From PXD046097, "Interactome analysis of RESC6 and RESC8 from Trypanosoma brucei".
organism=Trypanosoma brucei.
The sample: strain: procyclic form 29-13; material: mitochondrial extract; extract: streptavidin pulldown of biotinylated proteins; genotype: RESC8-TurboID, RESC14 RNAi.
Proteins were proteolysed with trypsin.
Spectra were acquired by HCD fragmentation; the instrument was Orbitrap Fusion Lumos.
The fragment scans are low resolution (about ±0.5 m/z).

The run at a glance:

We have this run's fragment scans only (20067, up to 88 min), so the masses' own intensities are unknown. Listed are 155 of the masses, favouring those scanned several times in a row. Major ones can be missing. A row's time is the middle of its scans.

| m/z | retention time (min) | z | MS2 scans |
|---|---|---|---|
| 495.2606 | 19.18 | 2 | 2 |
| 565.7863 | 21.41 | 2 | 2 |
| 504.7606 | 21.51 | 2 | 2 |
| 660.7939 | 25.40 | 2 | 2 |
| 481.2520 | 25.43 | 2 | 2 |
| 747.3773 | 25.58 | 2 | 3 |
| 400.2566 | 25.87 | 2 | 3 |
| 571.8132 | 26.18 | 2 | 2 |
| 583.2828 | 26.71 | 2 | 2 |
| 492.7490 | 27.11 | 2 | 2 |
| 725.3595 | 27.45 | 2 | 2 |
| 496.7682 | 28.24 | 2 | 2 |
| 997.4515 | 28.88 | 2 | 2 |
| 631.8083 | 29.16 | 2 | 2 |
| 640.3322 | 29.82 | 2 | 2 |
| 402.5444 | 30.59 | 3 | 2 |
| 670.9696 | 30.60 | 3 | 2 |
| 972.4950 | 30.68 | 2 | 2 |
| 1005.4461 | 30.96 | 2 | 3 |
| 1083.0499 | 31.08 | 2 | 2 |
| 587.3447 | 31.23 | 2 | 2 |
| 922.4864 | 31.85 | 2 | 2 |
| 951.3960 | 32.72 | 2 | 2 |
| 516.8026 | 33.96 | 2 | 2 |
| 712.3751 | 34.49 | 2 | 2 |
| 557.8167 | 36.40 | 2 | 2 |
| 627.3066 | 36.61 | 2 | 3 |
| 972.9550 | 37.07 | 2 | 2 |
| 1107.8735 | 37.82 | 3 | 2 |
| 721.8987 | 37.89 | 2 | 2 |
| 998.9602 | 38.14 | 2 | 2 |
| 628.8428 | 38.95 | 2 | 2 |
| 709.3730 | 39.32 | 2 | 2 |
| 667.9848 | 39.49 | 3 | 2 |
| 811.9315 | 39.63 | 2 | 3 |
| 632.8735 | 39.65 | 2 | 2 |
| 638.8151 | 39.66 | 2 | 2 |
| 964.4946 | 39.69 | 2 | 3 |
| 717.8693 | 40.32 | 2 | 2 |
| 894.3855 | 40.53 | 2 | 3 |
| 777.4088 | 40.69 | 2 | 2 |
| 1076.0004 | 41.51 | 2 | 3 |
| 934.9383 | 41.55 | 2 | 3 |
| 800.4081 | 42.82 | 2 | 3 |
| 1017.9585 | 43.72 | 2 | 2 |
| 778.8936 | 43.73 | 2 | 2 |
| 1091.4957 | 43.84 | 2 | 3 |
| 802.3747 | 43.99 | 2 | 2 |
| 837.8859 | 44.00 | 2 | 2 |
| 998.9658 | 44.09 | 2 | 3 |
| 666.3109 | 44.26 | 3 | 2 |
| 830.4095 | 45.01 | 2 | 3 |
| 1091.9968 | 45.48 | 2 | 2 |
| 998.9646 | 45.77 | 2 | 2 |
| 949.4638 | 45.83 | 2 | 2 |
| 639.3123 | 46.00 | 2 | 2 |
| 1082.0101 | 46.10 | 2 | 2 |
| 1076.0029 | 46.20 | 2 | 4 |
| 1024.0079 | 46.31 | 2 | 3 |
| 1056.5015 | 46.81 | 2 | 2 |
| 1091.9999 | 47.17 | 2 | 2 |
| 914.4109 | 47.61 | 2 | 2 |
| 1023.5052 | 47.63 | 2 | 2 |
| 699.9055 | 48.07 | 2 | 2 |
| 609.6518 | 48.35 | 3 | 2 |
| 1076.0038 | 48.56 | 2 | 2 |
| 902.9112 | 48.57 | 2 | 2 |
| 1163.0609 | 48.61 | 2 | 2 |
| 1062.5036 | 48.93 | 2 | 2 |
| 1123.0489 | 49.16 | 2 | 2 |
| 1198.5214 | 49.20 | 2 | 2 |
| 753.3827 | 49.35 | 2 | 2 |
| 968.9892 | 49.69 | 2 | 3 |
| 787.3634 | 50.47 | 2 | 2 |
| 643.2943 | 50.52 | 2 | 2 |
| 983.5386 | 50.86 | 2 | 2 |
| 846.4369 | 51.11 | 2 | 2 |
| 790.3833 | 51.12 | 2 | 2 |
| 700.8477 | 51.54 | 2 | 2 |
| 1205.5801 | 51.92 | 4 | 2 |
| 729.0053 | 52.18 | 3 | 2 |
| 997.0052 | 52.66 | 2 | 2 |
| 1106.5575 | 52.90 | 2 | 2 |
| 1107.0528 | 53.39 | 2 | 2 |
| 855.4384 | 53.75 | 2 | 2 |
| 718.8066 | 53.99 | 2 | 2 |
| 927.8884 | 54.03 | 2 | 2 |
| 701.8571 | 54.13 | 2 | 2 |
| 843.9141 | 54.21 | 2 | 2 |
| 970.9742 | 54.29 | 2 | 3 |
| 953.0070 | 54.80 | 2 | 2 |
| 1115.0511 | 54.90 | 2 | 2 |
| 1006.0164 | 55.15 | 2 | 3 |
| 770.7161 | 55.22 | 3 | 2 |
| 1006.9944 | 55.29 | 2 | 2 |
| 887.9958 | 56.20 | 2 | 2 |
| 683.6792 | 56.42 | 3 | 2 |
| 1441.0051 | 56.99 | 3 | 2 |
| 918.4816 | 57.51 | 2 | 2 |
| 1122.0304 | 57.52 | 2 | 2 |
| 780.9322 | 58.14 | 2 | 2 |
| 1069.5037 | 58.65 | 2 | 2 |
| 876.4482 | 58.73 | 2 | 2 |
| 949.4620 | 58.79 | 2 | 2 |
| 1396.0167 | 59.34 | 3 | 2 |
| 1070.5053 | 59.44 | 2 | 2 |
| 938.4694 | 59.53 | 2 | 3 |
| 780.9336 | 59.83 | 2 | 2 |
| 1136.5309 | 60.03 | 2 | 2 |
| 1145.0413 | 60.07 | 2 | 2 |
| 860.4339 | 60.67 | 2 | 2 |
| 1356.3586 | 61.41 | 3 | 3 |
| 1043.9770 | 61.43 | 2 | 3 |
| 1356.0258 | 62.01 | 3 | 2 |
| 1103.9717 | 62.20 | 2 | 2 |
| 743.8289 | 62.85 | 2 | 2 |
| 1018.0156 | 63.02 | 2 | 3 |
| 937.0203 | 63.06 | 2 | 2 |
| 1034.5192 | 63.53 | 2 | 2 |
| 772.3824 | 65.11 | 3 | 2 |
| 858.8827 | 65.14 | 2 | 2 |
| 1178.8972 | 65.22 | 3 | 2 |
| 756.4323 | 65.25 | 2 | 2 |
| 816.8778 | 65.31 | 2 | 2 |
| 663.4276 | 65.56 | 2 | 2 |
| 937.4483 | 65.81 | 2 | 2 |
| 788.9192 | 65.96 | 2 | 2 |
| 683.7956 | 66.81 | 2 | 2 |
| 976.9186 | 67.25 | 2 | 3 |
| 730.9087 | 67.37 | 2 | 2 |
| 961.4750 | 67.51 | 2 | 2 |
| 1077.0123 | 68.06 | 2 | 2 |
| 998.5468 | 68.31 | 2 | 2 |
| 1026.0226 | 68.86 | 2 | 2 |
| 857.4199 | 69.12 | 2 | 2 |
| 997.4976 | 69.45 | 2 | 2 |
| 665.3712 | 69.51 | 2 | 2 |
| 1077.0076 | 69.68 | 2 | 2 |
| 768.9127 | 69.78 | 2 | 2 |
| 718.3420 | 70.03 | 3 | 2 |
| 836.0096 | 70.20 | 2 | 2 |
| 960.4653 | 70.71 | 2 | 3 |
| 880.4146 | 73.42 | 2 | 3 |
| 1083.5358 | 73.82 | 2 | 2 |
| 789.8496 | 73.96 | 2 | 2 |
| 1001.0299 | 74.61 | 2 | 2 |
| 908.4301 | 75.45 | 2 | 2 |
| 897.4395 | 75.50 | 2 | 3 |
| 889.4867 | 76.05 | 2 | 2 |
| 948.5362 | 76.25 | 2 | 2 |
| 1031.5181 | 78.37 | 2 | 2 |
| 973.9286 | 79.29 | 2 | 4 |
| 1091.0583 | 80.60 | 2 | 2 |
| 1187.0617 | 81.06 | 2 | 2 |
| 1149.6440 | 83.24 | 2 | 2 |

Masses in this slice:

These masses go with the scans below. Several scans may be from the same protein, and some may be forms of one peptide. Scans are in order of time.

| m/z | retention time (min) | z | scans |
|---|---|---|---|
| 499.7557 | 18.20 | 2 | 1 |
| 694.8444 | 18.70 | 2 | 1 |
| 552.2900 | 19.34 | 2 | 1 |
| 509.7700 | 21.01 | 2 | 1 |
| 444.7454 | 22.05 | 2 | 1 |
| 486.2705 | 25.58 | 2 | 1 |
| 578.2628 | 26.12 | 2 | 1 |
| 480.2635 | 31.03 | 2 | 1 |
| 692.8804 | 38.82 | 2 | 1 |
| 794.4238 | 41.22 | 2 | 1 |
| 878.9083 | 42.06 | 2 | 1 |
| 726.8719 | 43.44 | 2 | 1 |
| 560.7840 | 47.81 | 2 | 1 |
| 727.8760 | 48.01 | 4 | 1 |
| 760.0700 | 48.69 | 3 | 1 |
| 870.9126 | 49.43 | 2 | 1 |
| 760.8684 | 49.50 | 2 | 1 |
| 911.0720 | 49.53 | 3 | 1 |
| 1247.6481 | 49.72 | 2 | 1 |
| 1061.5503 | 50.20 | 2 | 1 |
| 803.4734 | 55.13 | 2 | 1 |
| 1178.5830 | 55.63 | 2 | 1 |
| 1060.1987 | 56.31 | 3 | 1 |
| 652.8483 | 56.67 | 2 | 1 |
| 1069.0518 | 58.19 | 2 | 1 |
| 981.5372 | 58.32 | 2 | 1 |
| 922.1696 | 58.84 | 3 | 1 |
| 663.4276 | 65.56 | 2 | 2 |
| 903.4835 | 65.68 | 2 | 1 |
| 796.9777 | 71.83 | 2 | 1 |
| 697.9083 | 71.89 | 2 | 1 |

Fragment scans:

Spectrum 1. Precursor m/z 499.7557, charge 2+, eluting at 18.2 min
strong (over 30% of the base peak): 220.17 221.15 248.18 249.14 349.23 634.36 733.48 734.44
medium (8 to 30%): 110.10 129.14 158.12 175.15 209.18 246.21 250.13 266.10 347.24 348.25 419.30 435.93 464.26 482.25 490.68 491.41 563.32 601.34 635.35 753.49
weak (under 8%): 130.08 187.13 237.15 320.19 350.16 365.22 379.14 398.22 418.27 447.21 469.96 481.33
Peptide call: QHVAVDSSR, 0.99
Source protein: Uncharacterized protein (Tb07.22O10.840, Q57XL0)
Matched peaks: 110.10 = immonium H; 158.12 = y1-NH3; 175.15 = y1; 248.18 = b2-H2O; 249.14 = b2-NH3; 266.10 = b2; 347.24 = b3-H2O; 348.25 = b3-NH3; 349.23 = y3; 350.16 = y3 M+1; 365.22 = b3; 418.27 = b4-H2O; 419.30 = b4-NH3; 435.93 = y8 2+; 447.21 = y4-NH3; 464.26 = y4; 490.68 = precursor-H2O 2+; 563.32 = y5; 634.36 = y6; 635.35 = y6 M+1; 733.48 = y7; 734.44 = y7 M+1

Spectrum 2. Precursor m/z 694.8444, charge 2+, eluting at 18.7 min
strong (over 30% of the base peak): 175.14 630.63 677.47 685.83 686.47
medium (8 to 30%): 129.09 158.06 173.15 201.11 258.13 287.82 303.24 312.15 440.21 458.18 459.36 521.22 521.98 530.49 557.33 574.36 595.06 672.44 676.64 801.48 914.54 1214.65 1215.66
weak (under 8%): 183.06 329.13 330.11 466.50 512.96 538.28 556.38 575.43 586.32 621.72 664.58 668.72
Peptide call: EAEQLEDDRKR, 0.99
Source protein: Uncharacterized protein (Tb07.22O10.840, Q57XL0)
Matched peaks: 158.06 = y1-NH3; 173.15 = a2; 175.14 = y1; 183.06 = b2-H2O; 201.11 = b2; 303.24 = y2; 312.15 = b3-H2O; 330.11 = b3; 440.21 = b4-H2O; 458.18 = b4; 459.36 = y3; 466.50 = y7 2+; 530.49 = y8 2+; 556.38 = y4-H2O; 557.33 = y4-NH3; 574.36 = y4; 575.43 = y4 M+1; 595.06 = y9 2+; 630.63 = y10 2+; 672.44 = y5-NH3 or a6; 685.83 = precursor-H2O 2+; 801.48 = y6-NH3; 914.54 = y7-NH3; 1214.65 = b10; 1215.66 = b10 M+1

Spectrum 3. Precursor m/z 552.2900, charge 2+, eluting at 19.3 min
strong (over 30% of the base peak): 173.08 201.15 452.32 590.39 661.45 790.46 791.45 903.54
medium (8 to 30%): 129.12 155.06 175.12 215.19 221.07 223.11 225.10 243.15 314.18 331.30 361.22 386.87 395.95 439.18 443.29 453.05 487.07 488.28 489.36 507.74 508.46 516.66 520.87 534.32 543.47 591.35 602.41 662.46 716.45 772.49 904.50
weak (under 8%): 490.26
Peptide call: AEIEATKGER, 0.99
Source protein: Uncharacterized protein (Tb07.22O10.840, Q57XL0)
Matched peaks: 173.08 = a2; 175.12 = y1; 201.15 = b2; 314.18 = b3; 331.30 = y6 2+; 361.22 = y3; 395.95 = y7 2+; 443.29 = b4; 452.32 = y8 2+; 489.36 = y4; 490.26 = y4 M+1; 543.47 = precursor-H2O 2+; 590.39 = y5; 591.35 = y5 M+1; 661.45 = y6; 662.46 = y6 M+1; 772.49 = y7-H2O or a8; 790.46 = y7; 791.45 = y7 M+1; 903.54 = y8; 904.50 = y8 M+1

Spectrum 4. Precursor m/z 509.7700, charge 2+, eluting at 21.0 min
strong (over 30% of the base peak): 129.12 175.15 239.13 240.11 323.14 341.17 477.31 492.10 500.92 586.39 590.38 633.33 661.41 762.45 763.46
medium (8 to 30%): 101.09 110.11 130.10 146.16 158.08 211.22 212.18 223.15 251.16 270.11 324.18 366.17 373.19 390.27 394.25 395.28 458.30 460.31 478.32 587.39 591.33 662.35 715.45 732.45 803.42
Peptide call: QQTALSSGAR, 0.99
Source protein: Mitochondrial carrier protein, putative (Tb11.02.2960, Q385N9)
Matched peaks: 101.09 = a1; 158.08 = y1-NH3; 175.15 = y1; 239.13 = b2-H2O or y5 2+; 240.11 = b2-NH3; 341.17 = b3-NH3; 373.19 = y4-NH3; 390.27 = y4; 477.31 = y5; 478.32 = y5 M+1; 500.92 = precursor-H2O 2+; 590.38 = y6; 591.33 = y6 M+1; 661.41 = y7; 662.35 = y7 M+1; 762.45 = y8; 763.46 = y8 M+1

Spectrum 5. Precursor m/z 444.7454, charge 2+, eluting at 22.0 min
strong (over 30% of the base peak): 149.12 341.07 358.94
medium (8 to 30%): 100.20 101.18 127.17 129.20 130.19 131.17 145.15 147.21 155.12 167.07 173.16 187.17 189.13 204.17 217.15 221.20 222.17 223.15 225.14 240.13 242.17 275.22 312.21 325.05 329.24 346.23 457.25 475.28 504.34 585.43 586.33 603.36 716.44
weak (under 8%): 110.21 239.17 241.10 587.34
Peptide call: ATLQEAAGK, 0.99
Source protein: I/6 autoantigen (Q26768)
Matched peaks: 145.15 = a2; 147.21 = y1; 155.12 = b2-H2O; 173.16 = b2; 187.17 = y2-NH3; 204.17 = y2; 275.22 = y3; 329.24 = y4-NH3; 346.23 = y4; 358.94 = y7 2+; 457.25 = y5-H2O; 475.28 = y5; 586.33 = y6-NH3 or a6; 603.36 = y6; 716.44 = y7

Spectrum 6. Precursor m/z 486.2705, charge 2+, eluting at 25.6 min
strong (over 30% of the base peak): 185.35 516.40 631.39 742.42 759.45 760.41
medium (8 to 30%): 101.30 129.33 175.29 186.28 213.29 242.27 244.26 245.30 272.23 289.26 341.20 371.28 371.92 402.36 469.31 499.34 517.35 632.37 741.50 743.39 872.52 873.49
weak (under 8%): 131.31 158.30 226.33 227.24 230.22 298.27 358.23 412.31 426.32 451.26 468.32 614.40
Peptide call: VLQDNINR, 0.99
Source protein: Phosphotransferase (Tb10.70.5820, Q38C42)
Matched peaks: 158.30 = y1-NH3; 175.29 = y1; 185.35 = a2; 213.29 = b2; 272.23 = y2-NH3; 289.26 = y2; 341.20 = b3; 371.28 = y6-H2O 2+; 402.36 = y3; 499.34 = y4-NH3; 516.40 = y4; 517.35 = y4 M+1; 614.40 = y5-NH3; 631.39 = y5; 632.37 = y5 M+1; 741.50 = y6-H2O; 742.42 = y6-NH3; 743.39 = y6-NH3 M+1; 759.45 = y6; 760.41 = y6 M+1; 872.52 = y7; 873.49 = y7 M+1

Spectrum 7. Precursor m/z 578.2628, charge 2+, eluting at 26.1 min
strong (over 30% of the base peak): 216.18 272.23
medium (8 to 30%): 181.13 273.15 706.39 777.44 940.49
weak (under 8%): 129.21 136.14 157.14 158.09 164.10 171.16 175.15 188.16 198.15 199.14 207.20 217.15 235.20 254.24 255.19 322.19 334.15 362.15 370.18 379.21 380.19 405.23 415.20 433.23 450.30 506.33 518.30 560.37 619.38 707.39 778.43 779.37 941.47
Peptide call: SQYASTMDPR, 0.99
Source protein: Cytochrome c oxidase subunit V, putative (Tb09.160.1820, Q38FK9)
Matched peaks: 136.14 = immonium Y; 158.09 = y1-NH3; 175.15 = y1; 188.16 = a2; 199.14 = b2-NH3; 216.18 = b2; 255.19 = y2-NH3; 272.23 = y2; 362.15 = b3-NH3; 379.21 = b3; 380.19 = b3 M+1; 433.23 = b4-NH3; 450.30 = b4; 518.30 = y4; 619.38 = y5; 706.39 = y6; 707.39 = y6 M+1; 777.44 = y7; 778.43 = y7 M+1; 940.49 = y8; 941.47 = y8 M+1

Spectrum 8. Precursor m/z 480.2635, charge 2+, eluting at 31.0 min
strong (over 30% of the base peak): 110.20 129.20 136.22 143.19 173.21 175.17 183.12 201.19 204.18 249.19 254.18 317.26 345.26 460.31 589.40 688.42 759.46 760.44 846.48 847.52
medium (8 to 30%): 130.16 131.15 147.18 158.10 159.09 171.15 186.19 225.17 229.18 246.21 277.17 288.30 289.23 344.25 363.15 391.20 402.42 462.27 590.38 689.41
Peptide call: LSAVEDVAR, 0.99
Source protein: I/6 autoantigen (Q26768)
Matched peaks: 158.10 = y1-NH3; 173.21 = a2; 175.17 = y1; 183.12 = b2-H2O; 201.19 = b2; 229.18 = y2-NH3; 246.21 = y2; 254.18 = b3-H2O; 345.26 = y3; 460.31 = y4; 589.40 = y5; 590.38 = y5 M+1; 688.42 = y6; 689.41 = y6 M+1; 759.46 = y7; 760.44 = y7 M+1; 846.48 = y8; 847.52 = y8 M+1

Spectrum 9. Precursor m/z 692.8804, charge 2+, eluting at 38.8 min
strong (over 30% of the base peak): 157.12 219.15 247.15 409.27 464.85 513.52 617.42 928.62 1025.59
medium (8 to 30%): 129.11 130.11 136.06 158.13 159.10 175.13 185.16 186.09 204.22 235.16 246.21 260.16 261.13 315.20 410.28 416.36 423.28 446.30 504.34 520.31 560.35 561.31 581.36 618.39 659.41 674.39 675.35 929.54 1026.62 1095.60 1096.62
Peptide call: VFLPPHLGDPHR, 0.95
Source protein: Cytochrome c oxidase subunit V, putative (Tb09.160.1820, Q38FK9)
Matched peaks: 157.12 = y1-H2O; 175.13 = y1; 219.15 = a2; 247.15 = b2; 409.27 = y3; 410.28 = y3 M+1; 416.36 = y7 2+; 464.85 = y8 2+; 504.34 = y9-H2O 2+; 513.52 = y9 2+; 581.36 = y5; 928.62 = y8; 929.54 = y8 M+1; 1025.59 = y9; 1026.62 = y9 M+1

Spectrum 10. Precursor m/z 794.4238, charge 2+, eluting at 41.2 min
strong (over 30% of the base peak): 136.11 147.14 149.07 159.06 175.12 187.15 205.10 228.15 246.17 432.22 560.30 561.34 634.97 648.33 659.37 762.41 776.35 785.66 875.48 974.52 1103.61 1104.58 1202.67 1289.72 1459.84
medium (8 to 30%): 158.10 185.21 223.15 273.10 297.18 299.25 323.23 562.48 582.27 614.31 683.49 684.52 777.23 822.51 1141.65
Peptide call: KGLSVEVLNTDAEGR, 0.99
Source protein: Cytosolic leucyl aminopeptidase (lap, Q6Q833)
Matched peaks: 158.10 = a2 or y1-NH3; 175.12 = y1; 299.25 = b3; 432.22 = y4; 614.31 = b6 or b12 2+; 648.33 = y6; 762.41 = y7; 785.66 = precursor-H2O 2+; 875.48 = y8; 974.52 = y9; 1103.61 = y10; 1104.58 = y10 M+1; 1202.67 = y11; 1289.72 = y12; 1459.84 = y14

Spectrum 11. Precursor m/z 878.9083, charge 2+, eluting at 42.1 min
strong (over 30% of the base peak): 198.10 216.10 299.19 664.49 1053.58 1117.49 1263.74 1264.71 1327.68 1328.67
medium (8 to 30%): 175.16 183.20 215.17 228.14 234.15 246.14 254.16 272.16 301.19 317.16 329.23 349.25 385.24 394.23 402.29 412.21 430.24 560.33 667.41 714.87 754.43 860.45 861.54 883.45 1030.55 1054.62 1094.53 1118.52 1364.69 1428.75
Peptide call: GSALTPISM[Oxidation]ESGNFDSK, 0.99
Source protein: a variant or close relative of Phosphotransferase (Tb10.70.5820, Q38C42)
Matched peaks: 198.10 = b3-H2O; 216.10 = b3; 234.15 = y2; 301.19 = a4; 329.23 = b4; 349.25 = y3; 402.29 = a5; 412.21 = b5-H2O; 430.24 = b5; 664.49 = y12 2+; 667.41 = y6; 714.87 = y13 2+; 754.43 = y7; 883.45 = y8; 1030.55 = y9; 1117.49 = y10; 1118.52 = y10 M+1; 1327.68 = y12; 1328.67 = y12 M+1; 1428.75 = y13

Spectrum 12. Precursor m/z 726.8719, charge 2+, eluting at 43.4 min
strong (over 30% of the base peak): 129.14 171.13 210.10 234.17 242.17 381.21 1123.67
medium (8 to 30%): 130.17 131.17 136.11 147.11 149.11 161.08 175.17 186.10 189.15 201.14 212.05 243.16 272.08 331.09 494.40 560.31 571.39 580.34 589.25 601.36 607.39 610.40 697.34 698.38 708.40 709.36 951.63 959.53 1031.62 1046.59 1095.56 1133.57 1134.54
Peptide call: TSANQTQDLIFSK, 0.99
Source protein: Dynein heavy chain, putative (Tb10.70.1720, Q38B68)
Matched peaks: 129.14 = y1-H2O; 147.11 = y1; 161.08 = a2; 171.13 = b2-H2O; 189.15 = b2; 234.17 = y2; 242.17 = b3-H2O; 381.21 = y3; 494.40 = y4; 607.39 = y5; 951.63 = y8; 959.53 = b9

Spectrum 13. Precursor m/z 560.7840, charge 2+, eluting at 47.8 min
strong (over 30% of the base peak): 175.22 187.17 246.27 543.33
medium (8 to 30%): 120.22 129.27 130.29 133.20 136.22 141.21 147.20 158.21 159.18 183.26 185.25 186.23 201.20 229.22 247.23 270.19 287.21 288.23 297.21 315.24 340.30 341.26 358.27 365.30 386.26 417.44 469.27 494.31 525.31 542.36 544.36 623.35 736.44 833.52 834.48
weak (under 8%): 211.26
Peptide call: GETPLEEFAK, 0.90
Matched peaks: 120.22 = immonium F; 129.27 = y1-H2O; 147.20 = y1; 159.18 = a2; 187.17 = b2; 201.20 = y2-NH3; 270.19 = b3-H2O; 288.23 = b3; 365.30 = y3; 417.44 = y7 2+; 494.31 = y4; 623.35 = y5; 736.44 = y6; 833.52 = y7; 834.48 = y7 M+1

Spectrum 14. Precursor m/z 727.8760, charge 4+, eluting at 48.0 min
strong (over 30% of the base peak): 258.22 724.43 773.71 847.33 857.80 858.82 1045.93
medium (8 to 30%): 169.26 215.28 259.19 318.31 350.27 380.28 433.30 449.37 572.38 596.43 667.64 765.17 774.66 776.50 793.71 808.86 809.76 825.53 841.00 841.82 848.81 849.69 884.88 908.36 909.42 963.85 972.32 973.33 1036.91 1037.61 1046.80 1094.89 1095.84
Peptide call: no peptide assigned

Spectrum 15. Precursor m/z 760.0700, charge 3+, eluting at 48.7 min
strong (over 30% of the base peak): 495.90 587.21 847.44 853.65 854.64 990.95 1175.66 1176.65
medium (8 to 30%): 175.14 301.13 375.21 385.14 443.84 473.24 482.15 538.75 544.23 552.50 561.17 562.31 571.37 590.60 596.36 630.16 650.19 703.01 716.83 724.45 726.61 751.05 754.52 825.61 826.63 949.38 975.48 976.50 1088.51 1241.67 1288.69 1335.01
Peptide call: RLNNILEHISIQGNDGETVR, 0.99
Source protein: Phosphotransferase (Tb10.70.5820, Q38C42)
Matched peaks: 175.14 = y1; 375.21 = y3; 495.90 = b8 2+; 552.50 = b9 2+; 587.21 = b10-H2O 2+ or b10-NH3 2+; 716.83 = b12 2+; 724.45 = b6; 825.61 = y15-H2O 2+ or a7; 847.44 = y8; 853.65 = b7; 854.64 = b7 M+1; 975.48 = y9; 976.50 = y9 M+1; 1088.51 = y10; 1175.66 = y11; 1176.65 = y11 M+1; 1288.69 = y12

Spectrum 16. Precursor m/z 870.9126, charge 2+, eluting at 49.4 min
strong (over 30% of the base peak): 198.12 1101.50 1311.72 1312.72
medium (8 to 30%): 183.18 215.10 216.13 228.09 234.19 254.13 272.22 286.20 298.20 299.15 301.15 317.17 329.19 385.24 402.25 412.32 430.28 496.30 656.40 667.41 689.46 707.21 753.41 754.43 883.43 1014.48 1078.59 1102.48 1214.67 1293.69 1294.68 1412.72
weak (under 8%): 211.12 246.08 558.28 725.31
Relative to scan 11, this peptide measures about 15.99 Da lighter. Recurring here: that scan's b3, b4, b5, y2, y6, y7 and y8. Shifted by that mass, divided by the ion's charge: scan 11's y9 to 1014.48, y10 to 1101.50, y12 to 1311.72, y12 2+ to 656.40, y13 to 1412.72.
Peptide call: GSALTPISMESGNFDSK, 0.99
Source protein: a variant or close relative of Phosphotransferase (Tb10.70.5820, Q38C42)
Matched peaks: 198.12 = b3-H2O; 216.13 = b3; 234.19 = y2; 301.15 = a4; 329.19 = b4; 402.25 = a5; 412.32 = b5-H2O; 430.28 = b5; 496.30 = y4; 656.40 = y12 2+; 667.41 = y6; 707.21 = y13 2+; 754.43 = y7; 883.43 = y8; 1014.48 = y9; 1101.50 = y10; 1102.48 = y10 M+1; 1214.67 = y11; 1293.69 = y12-H2O; 1294.68 = y12-NH3; 1311.72 = y12; 1312.72 = y12 M+1; 1412.72 = y13

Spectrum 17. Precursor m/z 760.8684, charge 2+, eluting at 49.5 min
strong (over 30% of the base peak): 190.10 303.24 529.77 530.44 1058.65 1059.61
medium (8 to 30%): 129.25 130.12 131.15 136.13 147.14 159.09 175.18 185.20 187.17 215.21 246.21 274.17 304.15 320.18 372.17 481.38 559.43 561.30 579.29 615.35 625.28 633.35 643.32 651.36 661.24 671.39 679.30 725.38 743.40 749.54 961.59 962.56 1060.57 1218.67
Peptide call: [Acetyl]-M[Oxidation]LC[Carbamidomethyl]PPDVAFEKR, 0.99
Source protein: I/6 autoantigen (Q26768)
Matched peaks: 175.18 = y1; 190.10 = b1; 303.24 = y2 or b2; 481.38 = y8 2+; 529.77 = y9 2+; 561.30 = y4-H2O; 579.29 = y4; 633.35 = y5-NH3; 749.54 = y6; 961.59 = y8; 962.56 = y8 M+1; 1058.65 = y9; 1059.61 = y9 M+1; 1218.67 = y10

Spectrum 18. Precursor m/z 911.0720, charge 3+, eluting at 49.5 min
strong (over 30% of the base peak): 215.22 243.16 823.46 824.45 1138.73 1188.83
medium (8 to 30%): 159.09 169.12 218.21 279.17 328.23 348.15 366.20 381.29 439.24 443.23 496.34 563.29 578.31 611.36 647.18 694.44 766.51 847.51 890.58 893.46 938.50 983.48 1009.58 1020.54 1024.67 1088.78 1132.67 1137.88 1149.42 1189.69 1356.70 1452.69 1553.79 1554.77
Peptide call: GGQLTVEMDGHHLEAFADPDDDYAK, 0.99
Source protein: Cytochrome c oxidase subunit V, putative (Tb09.160.1820, Q38FK9)
Matched peaks: 215.22 = a3; 218.21 = y2; 243.16 = b3; 328.23 = a4; 381.29 = y3; 439.24 = b5-H2O; 496.34 = y4; 563.29 = b11 2+; 611.36 = y5; 823.46 = y7; 824.45 = y7 M+1; 938.50 = y8; 1009.58 = y9; 1088.78 = y19 2+; 1137.88 = y20 2+; 1188.83 = y21 2+; 1356.70 = y12; 1452.69 = y13-NH3

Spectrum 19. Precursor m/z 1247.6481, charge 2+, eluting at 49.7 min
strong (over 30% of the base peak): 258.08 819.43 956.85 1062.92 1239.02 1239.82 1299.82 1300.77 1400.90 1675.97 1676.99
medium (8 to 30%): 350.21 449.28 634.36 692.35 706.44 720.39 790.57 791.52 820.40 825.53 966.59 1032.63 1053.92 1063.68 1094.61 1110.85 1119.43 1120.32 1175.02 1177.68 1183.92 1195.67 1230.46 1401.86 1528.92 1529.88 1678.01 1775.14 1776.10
Peptide call: no reliable match

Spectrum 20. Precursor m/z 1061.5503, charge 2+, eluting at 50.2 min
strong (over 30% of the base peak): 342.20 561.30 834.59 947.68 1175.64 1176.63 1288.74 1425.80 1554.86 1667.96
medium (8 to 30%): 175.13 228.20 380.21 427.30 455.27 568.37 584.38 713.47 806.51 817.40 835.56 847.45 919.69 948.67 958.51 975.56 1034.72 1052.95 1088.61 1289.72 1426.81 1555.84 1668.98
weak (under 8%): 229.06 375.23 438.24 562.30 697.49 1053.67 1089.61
Relative to scan 15, this peptide measures about 156.10 Da lighter. Shared peaks include that scan's y1, y3, y8, y9, y10, y11 and y12. Shifted by that mass: scan 15's b6 to 568.37 (b5 here), b7 to 697.49 (b6 here).
Peptide call: LNNILEHISIQGNDGETVR, 0.99
Source protein: Phosphotransferase (Tb10.70.5820, Q38C42)
Matched peaks: 175.13 = y1; 228.20 = b2; 342.20 = b3; 375.23 = y3; 427.30 = a4; 438.24 = b4-NH3; 455.27 = b4; 561.30 = y5; 562.30 = y5 M+1; 568.37 = b5; 697.49 = b6; 713.47 = y13 2+; 806.51 = a7; 817.40 = b7-NH3; 834.59 = b7 or y15 2+; 847.45 = y8; 919.69 = a8; 947.68 = b8; 948.67 = b8 M+1; 958.51 = y9-NH3; 975.56 = y9; 1034.72 = b9; 1052.95 = precursor-H2O 2+; 1088.61 = y10; 1089.61 = y10 M+1; 1175.64 = y11; 1176.63 = y11 M+1; 1288.74 = y12; 1289.72 = y12 M+1; 1425.80 = y13; 1426.81 = y13 M+1; 1554.86 = y14; 1555.84 = y14 M+1; 1667.96 = y15; 1668.98 = y15 M+1

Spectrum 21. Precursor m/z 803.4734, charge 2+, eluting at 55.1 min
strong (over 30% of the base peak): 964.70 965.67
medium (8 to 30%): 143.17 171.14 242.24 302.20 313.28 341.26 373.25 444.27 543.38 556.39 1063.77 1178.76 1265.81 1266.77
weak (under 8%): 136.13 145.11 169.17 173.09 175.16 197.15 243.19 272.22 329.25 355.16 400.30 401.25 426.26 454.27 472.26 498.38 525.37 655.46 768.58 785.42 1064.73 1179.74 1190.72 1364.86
Peptide call: VAAVSDVPVLVGVQPR, 0.99
Source protein: Golgi/lysosome glycoprotein 1 (Tb08.26N11.310, Q581Z5)
Matched peaks: 143.17 = a2; 171.14 = b2; 175.16 = y1; 242.24 = b3; 272.22 = y2; 313.28 = a4; 341.26 = b4; 525.37 = b6-H2O; 543.38 = b6; 556.39 = y5; 655.46 = y6; 768.58 = y7; 964.70 = y9; 965.67 = y9 M+1; 1063.77 = y10; 1064.73 = y10 M+1; 1178.76 = y11; 1179.74 = y11 M+1; 1265.81 = y12; 1266.77 = y12 M+1; 1364.86 = y13

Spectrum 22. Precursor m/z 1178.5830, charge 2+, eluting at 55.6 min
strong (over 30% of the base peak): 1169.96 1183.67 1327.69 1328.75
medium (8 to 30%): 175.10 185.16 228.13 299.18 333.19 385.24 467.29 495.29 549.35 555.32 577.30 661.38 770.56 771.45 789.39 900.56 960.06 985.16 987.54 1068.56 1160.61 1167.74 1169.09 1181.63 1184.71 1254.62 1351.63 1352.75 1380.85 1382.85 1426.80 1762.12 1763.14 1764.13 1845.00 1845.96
Peptide call: VGIGANPSSFVPQDYYSAQDIK, 0.90
Source protein: Adenylosuccinate synthetase (Tb11.02.1120, Q386E7)
Matched peaks: 299.18 = a4; 495.29 = b6-NH3; 661.38 = y6; 987.54 = y8; 1169.96 = precursor-H2O 2+; 1254.62 = b13; 1327.69 = y11; 1328.75 = y11 M+1; 1351.63 = b14-H2O; 1352.75 = b14-NH3; 1426.80 = y12; 1845.00 = y16; 1845.96 = y16 M+1

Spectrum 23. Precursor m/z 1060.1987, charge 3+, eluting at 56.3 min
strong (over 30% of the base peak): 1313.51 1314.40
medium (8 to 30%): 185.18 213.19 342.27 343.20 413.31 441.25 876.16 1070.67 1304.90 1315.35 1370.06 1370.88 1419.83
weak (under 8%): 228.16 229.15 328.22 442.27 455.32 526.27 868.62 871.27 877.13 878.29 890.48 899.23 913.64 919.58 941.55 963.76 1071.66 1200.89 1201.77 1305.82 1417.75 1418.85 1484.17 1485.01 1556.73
Peptide call: LVEVIPQC[Carbamidomethyl]NEIEGERDLNGELLGEEAPR, 0.90
Source protein: Uncharacterized protein (Tb07.22O10.840, Q57XL0)
Matched peaks: 185.18 = a2; 213.19 = b2; 342.27 = b3; 343.20 = y3; 413.31 = a4; 441.25 = b4; 442.27 = b4 M+1; 455.32 = y4-NH3; 876.16 = y23 3+; 913.64 = y24 3+; 941.55 = b16 2+; 1070.67 = y10; 1071.66 = y10 M+1; 1200.89 = y21 2+; 1304.90 = y23-NH3 2+; 1313.51 = y23 2+; 1370.06 = y24 2+; 1418.85 = b25 2+

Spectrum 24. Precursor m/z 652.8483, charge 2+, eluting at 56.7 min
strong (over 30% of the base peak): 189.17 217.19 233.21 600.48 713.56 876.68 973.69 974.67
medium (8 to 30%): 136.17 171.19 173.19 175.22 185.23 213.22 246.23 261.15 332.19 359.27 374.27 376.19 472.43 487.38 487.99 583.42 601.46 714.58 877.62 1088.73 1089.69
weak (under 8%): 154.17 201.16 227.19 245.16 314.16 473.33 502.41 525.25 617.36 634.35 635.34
Peptide call: SEDPYLQLLAR, 0.99
Source protein: Radial spoke head protein 9 homolog (Tb11.02.0140, Q386Q6)
Matched peaks: 136.17 = immonium Y; 175.22 = y1; 189.17 = a2; 217.19 = b2; 246.23 = y2; 314.16 = b3-H2O; 332.19 = b3; 359.27 = y3; 472.43 = y4; 473.33 = y4 M+1; 487.38 = y8 2+; 583.42 = y5-NH3; 600.48 = y5; 601.46 = y5 M+1; 713.56 = y6; 714.58 = y6 M+1; 876.68 = y7; 877.62 = y7 M+1; 973.69 = y8; 974.67 = y8 M+1; 1088.73 = y9; 1089.69 = y9 M+1

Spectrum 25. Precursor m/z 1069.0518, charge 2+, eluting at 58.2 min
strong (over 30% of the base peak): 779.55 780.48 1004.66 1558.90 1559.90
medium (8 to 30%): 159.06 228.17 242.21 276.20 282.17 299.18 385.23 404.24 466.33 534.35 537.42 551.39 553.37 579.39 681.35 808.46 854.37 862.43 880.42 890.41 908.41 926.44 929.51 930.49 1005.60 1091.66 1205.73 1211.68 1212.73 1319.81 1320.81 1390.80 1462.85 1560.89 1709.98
Peptide call: FFGNLPAANNSPLLQSQYR, 0.99
Source protein: Mitochondrial processing peptide beta subunit, putative (Tb09.160.3110, Q38F91)
Matched peaks: 466.33 = y3 or b4; 537.42 = y9-H2O 2+; 551.39 = a5; 553.37 = y4; 579.39 = b5; 681.35 = y5; 1004.66 = y8; 1005.60 = y8 M+1; 1091.66 = y9; 1205.73 = y10; 1212.73 = b12-H2O; 1319.81 = y11; 1320.81 = y11 M+1; 1390.80 = y12; 1558.90 = y14; 1559.90 = y14 M+1

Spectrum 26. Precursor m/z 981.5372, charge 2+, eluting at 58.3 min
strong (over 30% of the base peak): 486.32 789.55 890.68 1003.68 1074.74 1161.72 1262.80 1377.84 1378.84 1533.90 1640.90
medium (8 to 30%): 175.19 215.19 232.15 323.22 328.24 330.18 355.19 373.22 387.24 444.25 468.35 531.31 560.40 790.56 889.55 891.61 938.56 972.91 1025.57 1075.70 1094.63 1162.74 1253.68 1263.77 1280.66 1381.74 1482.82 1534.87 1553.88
Peptide call: VDLTGVDTSAITPEIFKR, 0.99
Source protein: 60S ribosomal protein L6, putative (Tb10.26.0560, Q389K1)
Matched peaks: 175.19 = y1; 215.19 = b2; 328.24 = b3; 468.35 = b5-H2O; 486.32 = b5; 789.55 = y6; 790.56 = y6 M+1; 890.68 = y7; 891.61 = y7 M+1; 972.91 = precursor-H2O 2+; 1003.68 = y8; 1074.74 = y9; 1075.70 = y9 M+1; 1161.72 = y10; 1162.74 = y10 M+1; 1262.80 = y11; 1263.77 = y11 M+1; 1377.84 = y12; 1378.84 = y12 M+1; 1381.74 = b14-H2O; 1533.90 = y14; 1534.87 = y14 M+1

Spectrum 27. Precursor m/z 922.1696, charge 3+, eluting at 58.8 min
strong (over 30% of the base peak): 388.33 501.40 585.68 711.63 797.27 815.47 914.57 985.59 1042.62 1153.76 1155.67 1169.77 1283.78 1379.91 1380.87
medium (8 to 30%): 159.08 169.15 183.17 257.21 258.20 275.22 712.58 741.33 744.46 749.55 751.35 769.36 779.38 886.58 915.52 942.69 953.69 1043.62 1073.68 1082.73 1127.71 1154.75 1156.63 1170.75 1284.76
Peptide call: LRETEDAVAGLQQSLAENQPILLQK, 0.99
Source protein: Dynein heavy chain, putative (Tb10.70.1720, Q38B68)
Matched peaks: 257.21 = y2-H2O; 258.20 = y2-NH3; 275.22 = y2; 388.33 = y3; 501.40 = y4; 711.63 = y6; 712.58 = y6 M+1; 744.46 = b6; 815.47 = b7; 886.58 = a8; 914.57 = b8; 915.52 = b8 M+1; 953.69 = y8; 985.59 = b9; 1042.62 = b10; 1043.62 = b10 M+1; 1082.73 = y9; 1127.71 = a11; 1153.76 = y10; 1154.75 = y10 M+1; 1155.67 = b11; 1156.63 = b11 M+1; 1283.78 = b12; 1284.76 = b12 M+1

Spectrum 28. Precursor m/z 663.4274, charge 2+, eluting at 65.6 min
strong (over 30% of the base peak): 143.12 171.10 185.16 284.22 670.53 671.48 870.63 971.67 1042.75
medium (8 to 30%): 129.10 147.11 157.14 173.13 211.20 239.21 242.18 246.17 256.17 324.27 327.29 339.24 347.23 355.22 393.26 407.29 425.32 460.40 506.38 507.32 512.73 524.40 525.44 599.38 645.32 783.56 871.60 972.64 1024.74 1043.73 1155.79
Peptide call: VALATSLPLLTVK, 0.99
Source protein: Radial spoke head protein 9 homolog (Tb11.02.0140, Q386Q6)
Matched peaks: 129.10 = y1-H2O; 143.12 = a2; 147.11 = y1; 171.10 = b2; 246.17 = y2; 256.17 = a3; 284.22 = b3; 327.29 = a4; 347.23 = y3; 355.22 = b4; 460.40 = y4; 670.53 = y6; 671.48 = y6 M+1; 783.56 = y7; 870.63 = y8; 871.60 = y8 M+1; 971.67 = y9; 972.64 = y9 M+1; 1024.74 = y10-H2O; 1042.75 = y10; 1043.73 = y10 M+1; 1155.79 = y11

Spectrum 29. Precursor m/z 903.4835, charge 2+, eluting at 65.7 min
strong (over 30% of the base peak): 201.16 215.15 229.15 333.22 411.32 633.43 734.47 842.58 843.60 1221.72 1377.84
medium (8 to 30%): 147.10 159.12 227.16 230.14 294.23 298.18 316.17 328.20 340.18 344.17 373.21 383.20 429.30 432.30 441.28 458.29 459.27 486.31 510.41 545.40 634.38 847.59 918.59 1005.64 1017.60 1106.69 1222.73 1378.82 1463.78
Compared with scan 26, this peptide measures about 156.11 Da lighter. Shared peaks include that scan's b2, b3 and b5. Moved by the same mass: that scan's y6 to 633.43 (y5 here), y7 to 734.47 (y6 here), y8 to 847.59 (y7 here), y9 to 918.59 (y8 here), y10 to 1005.64 (y9 here).
Peptide call: VDLTGVDTSAITPEIFK, 0.99
Source protein: 60S ribosomal protein L6, putative (Tb10.26.0560, Q389K1)
Matched peaks: 147.10 = y1; 215.15 = b2; 294.23 = y2; 328.20 = b3; 411.32 = b4-H2O; 429.30 = b4; 458.29 = a5; 486.31 = b5; 633.43 = y5; 634.38 = y5 M+1; 734.47 = y6; 847.59 = y7; 918.59 = y8; 1005.64 = y9; 1106.69 = y10; 1221.72 = y11; 1222.73 = y11 M+1; 1377.84 = y13; 1378.82 = y13 M+1

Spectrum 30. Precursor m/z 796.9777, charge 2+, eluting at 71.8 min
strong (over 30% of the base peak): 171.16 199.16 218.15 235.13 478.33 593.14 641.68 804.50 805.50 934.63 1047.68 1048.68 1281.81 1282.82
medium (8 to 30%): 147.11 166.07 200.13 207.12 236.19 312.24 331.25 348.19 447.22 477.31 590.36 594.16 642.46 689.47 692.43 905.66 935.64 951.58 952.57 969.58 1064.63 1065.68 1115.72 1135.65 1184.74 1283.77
Peptide call: VVIPHIELVDFLAK, 0.99
Source protein: Cytochrome c oxidase subunit V, putative (Tb09.160.1820, Q38FK9)
Matched peaks: 147.11 = y1; 171.16 = a2; 199.16 = b2; 218.15 = y2; 312.24 = b3; 331.25 = y3; 478.33 = y4; 593.14 = y10 2+; 641.68 = y11 2+; 692.43 = y6; 805.50 = y7; 934.63 = y8; 935.64 = y8 M+1; 1047.68 = y9; 1048.68 = y9 M+1; 1115.72 = b10; 1184.74 = y10; 1281.81 = y11

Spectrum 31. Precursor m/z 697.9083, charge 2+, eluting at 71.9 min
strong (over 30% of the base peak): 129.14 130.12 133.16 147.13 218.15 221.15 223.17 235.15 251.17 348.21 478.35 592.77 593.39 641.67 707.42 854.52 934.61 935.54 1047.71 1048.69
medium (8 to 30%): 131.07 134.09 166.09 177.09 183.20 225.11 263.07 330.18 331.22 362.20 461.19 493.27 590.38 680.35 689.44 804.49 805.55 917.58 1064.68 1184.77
Compared with scan 30, this peptide measures about 198.14 Da lighter. The peaks in common include scan 30's y2, y3, y4, y8, y9, y10, y10 2+ and y11 2+. Shifted by that mass: scan 30's b10 to 917.58 (b8 here).
Peptide call: IPHIELVDFLAK, 0.99
Source protein: Cytochrome c oxidase subunit V, putative (Tb09.160.1820, Q38FK9)
Matched peaks: 129.14 = y1-H2O; 147.13 = y1; 183.20 = a2; 218.15 = y2; 330.18 = b3-H2O; 331.22 = y3; 348.21 = b3; 461.19 = b4; 478.35 = y4; 590.38 = b5; 592.77 = y10 2+; 593.39 = y5; 641.67 = y11 2+; 917.58 = b8; 934.61 = y8; 935.54 = y8 M+1; 1047.71 = y9; 1048.69 = y9 M+1; 1064.68 = b9; 1184.77 = y10

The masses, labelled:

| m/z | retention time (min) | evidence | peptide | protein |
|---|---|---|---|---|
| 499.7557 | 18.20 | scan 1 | QHVAVDSSR | Tb07.22O10.840 |
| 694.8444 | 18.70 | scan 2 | EAEQLEDDRKR | Tb07.22O10.840 |
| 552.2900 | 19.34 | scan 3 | AEIEATKGER | Tb07.22O10.840 |
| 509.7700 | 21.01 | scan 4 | QQTALSSGAR | Mitochondrial carrier protein, putative (Q385N9) |
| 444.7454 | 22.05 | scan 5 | ATLQEAAGK | I/6 autoantigen (Q26768) |
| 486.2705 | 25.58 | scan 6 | VLQDNINR | Phosphotransferase (Q38C42) |
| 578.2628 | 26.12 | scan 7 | SQYASTMDPR | Cytochrome c oxidase subunit V, putative (Q38FK9) |
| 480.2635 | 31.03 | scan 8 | LSAVEDVAR | I/6 autoantigen (Q26768) |
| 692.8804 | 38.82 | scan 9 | VFLPPHLGDPHR | Cytochrome c oxidase subunit V, putative (Q38FK9) |
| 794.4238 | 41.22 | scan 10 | KGLSVEVLNTDAEGR | lap |
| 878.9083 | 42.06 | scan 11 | GSALTPISM[Oxidation]ESGNFDSK | a variant or close relative of Phosphotransferase (Q38C42) |
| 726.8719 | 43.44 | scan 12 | TSANQTQDLIFSK | Dynein heavy chain, putative (Q38B68) |
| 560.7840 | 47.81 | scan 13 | GETPLEEFAK | - |
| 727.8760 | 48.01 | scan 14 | unassigned | - |
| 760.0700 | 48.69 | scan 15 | RLNNILEHISIQGNDGETVR | Phosphotransferase (Q38C42) |
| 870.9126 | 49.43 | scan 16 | GSALTPISMESGNFDSK | a variant or close relative of Phosphotransferase (Q38C42) |
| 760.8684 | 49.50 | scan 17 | [Acetyl]-M[Oxidation]LC[Carbamidomethyl]PPDVAFEKR | I/6 autoantigen (Q26768) |
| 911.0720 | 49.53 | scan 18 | GGQLTVEMDGHHLEAFADPDDDYAK | Cytochrome c oxidase subunit V, putative (Q38FK9) |
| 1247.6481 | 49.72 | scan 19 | unassigned | - |
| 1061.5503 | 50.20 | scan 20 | LNNILEHISIQGNDGETVR | Phosphotransferase (Q38C42) |
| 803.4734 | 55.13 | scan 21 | VAAVSDVPVLVGVQPR | Tb08.26N11.310 |
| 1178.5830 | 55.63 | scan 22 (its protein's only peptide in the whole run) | VGIGANPSSFVPQDYYSAQDIK | Tb11.02.1120 (rests on one peptide) |
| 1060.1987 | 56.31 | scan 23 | LVEVIPQC[Carbamidomethyl]NEIEGERDLNGELLGEEAPR | Tb07.22O10.840 |
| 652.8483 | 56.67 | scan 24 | SEDPYLQLLAR | Radial spoke head protein 9 homolog (Q386Q6) |
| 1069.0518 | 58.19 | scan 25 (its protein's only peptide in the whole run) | FFGNLPAANNSPLLQSQYR | Mitochondrial processing peptide beta subunit, putative (Q38F91) (rests on one peptide) |
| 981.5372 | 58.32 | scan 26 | VDLTGVDTSAITPEIFKR | 60S ribosomal protein L6, putative (Q389K1) |
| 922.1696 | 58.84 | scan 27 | LRETEDAVAGLQQSLAENQPILLQK | Dynein heavy chain, putative (Q38B68) |
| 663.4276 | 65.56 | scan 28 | VALATSLPLLTVK | Radial spoke head protein 9 homolog (Q386Q6) |
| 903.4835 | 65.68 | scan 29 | VDLTGVDTSAITPEIFK | 60S ribosomal protein L6, putative (Q389K1) |
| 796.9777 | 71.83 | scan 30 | VVIPHIELVDFLAK | Cytochrome c oxidase subunit V, putative (Q38FK9) |
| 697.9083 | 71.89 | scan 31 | IPHIELVDFLAK | Cytochrome c oxidase subunit V, putative (Q38FK9) |

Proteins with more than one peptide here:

- Scans 1, 2, 3 and 23: 4 peptides of Uncharacterized protein (Tb07.22O10.840, Q57XL0). These scans cover residues 95-122, 186-196, 309-318 and 405-413 of its 453 residues.
- Scans 5, 8 and 17: 3 peptides of I/6 autoantigen (Q26768). These scans cover residues 1-12, 41-49 and 94-102 of its 243 residues.
- Scans 6, 11, 15, 16 and 20: 4 peptides of Phosphotransferase (Tb10.70.5820, Q38C42) or of its close relatives.
- Scans 7, 9, 18, 30 and 31: 5 peptides of Cytochrome c oxidase subunit V, putative (Tb09.160.1820, Q38FK9). These scans cover residues 47-56, 77-88 and 105-143 of its 196 residues.
- Scans 12 and 27: 2 peptides of Dynein heavy chain, putative (Tb10.70.1720, Q38B68). These scans cover residues 2142-2154 and 2714-2738 of its 4142 residues.
- Scans 24 and 28: 2 peptides of Radial spoke head protein 9 homolog (Tb11.02.0140, Q386Q6). These scans cover residues 23-35 and 200-210 of its 297 residues.
- Scans 26 and 29: 2 peptides of 60S ribosomal protein L6, putative (Tb10.26.0560, Q389K1). These scans cover residues 88-105 of its 192 residues.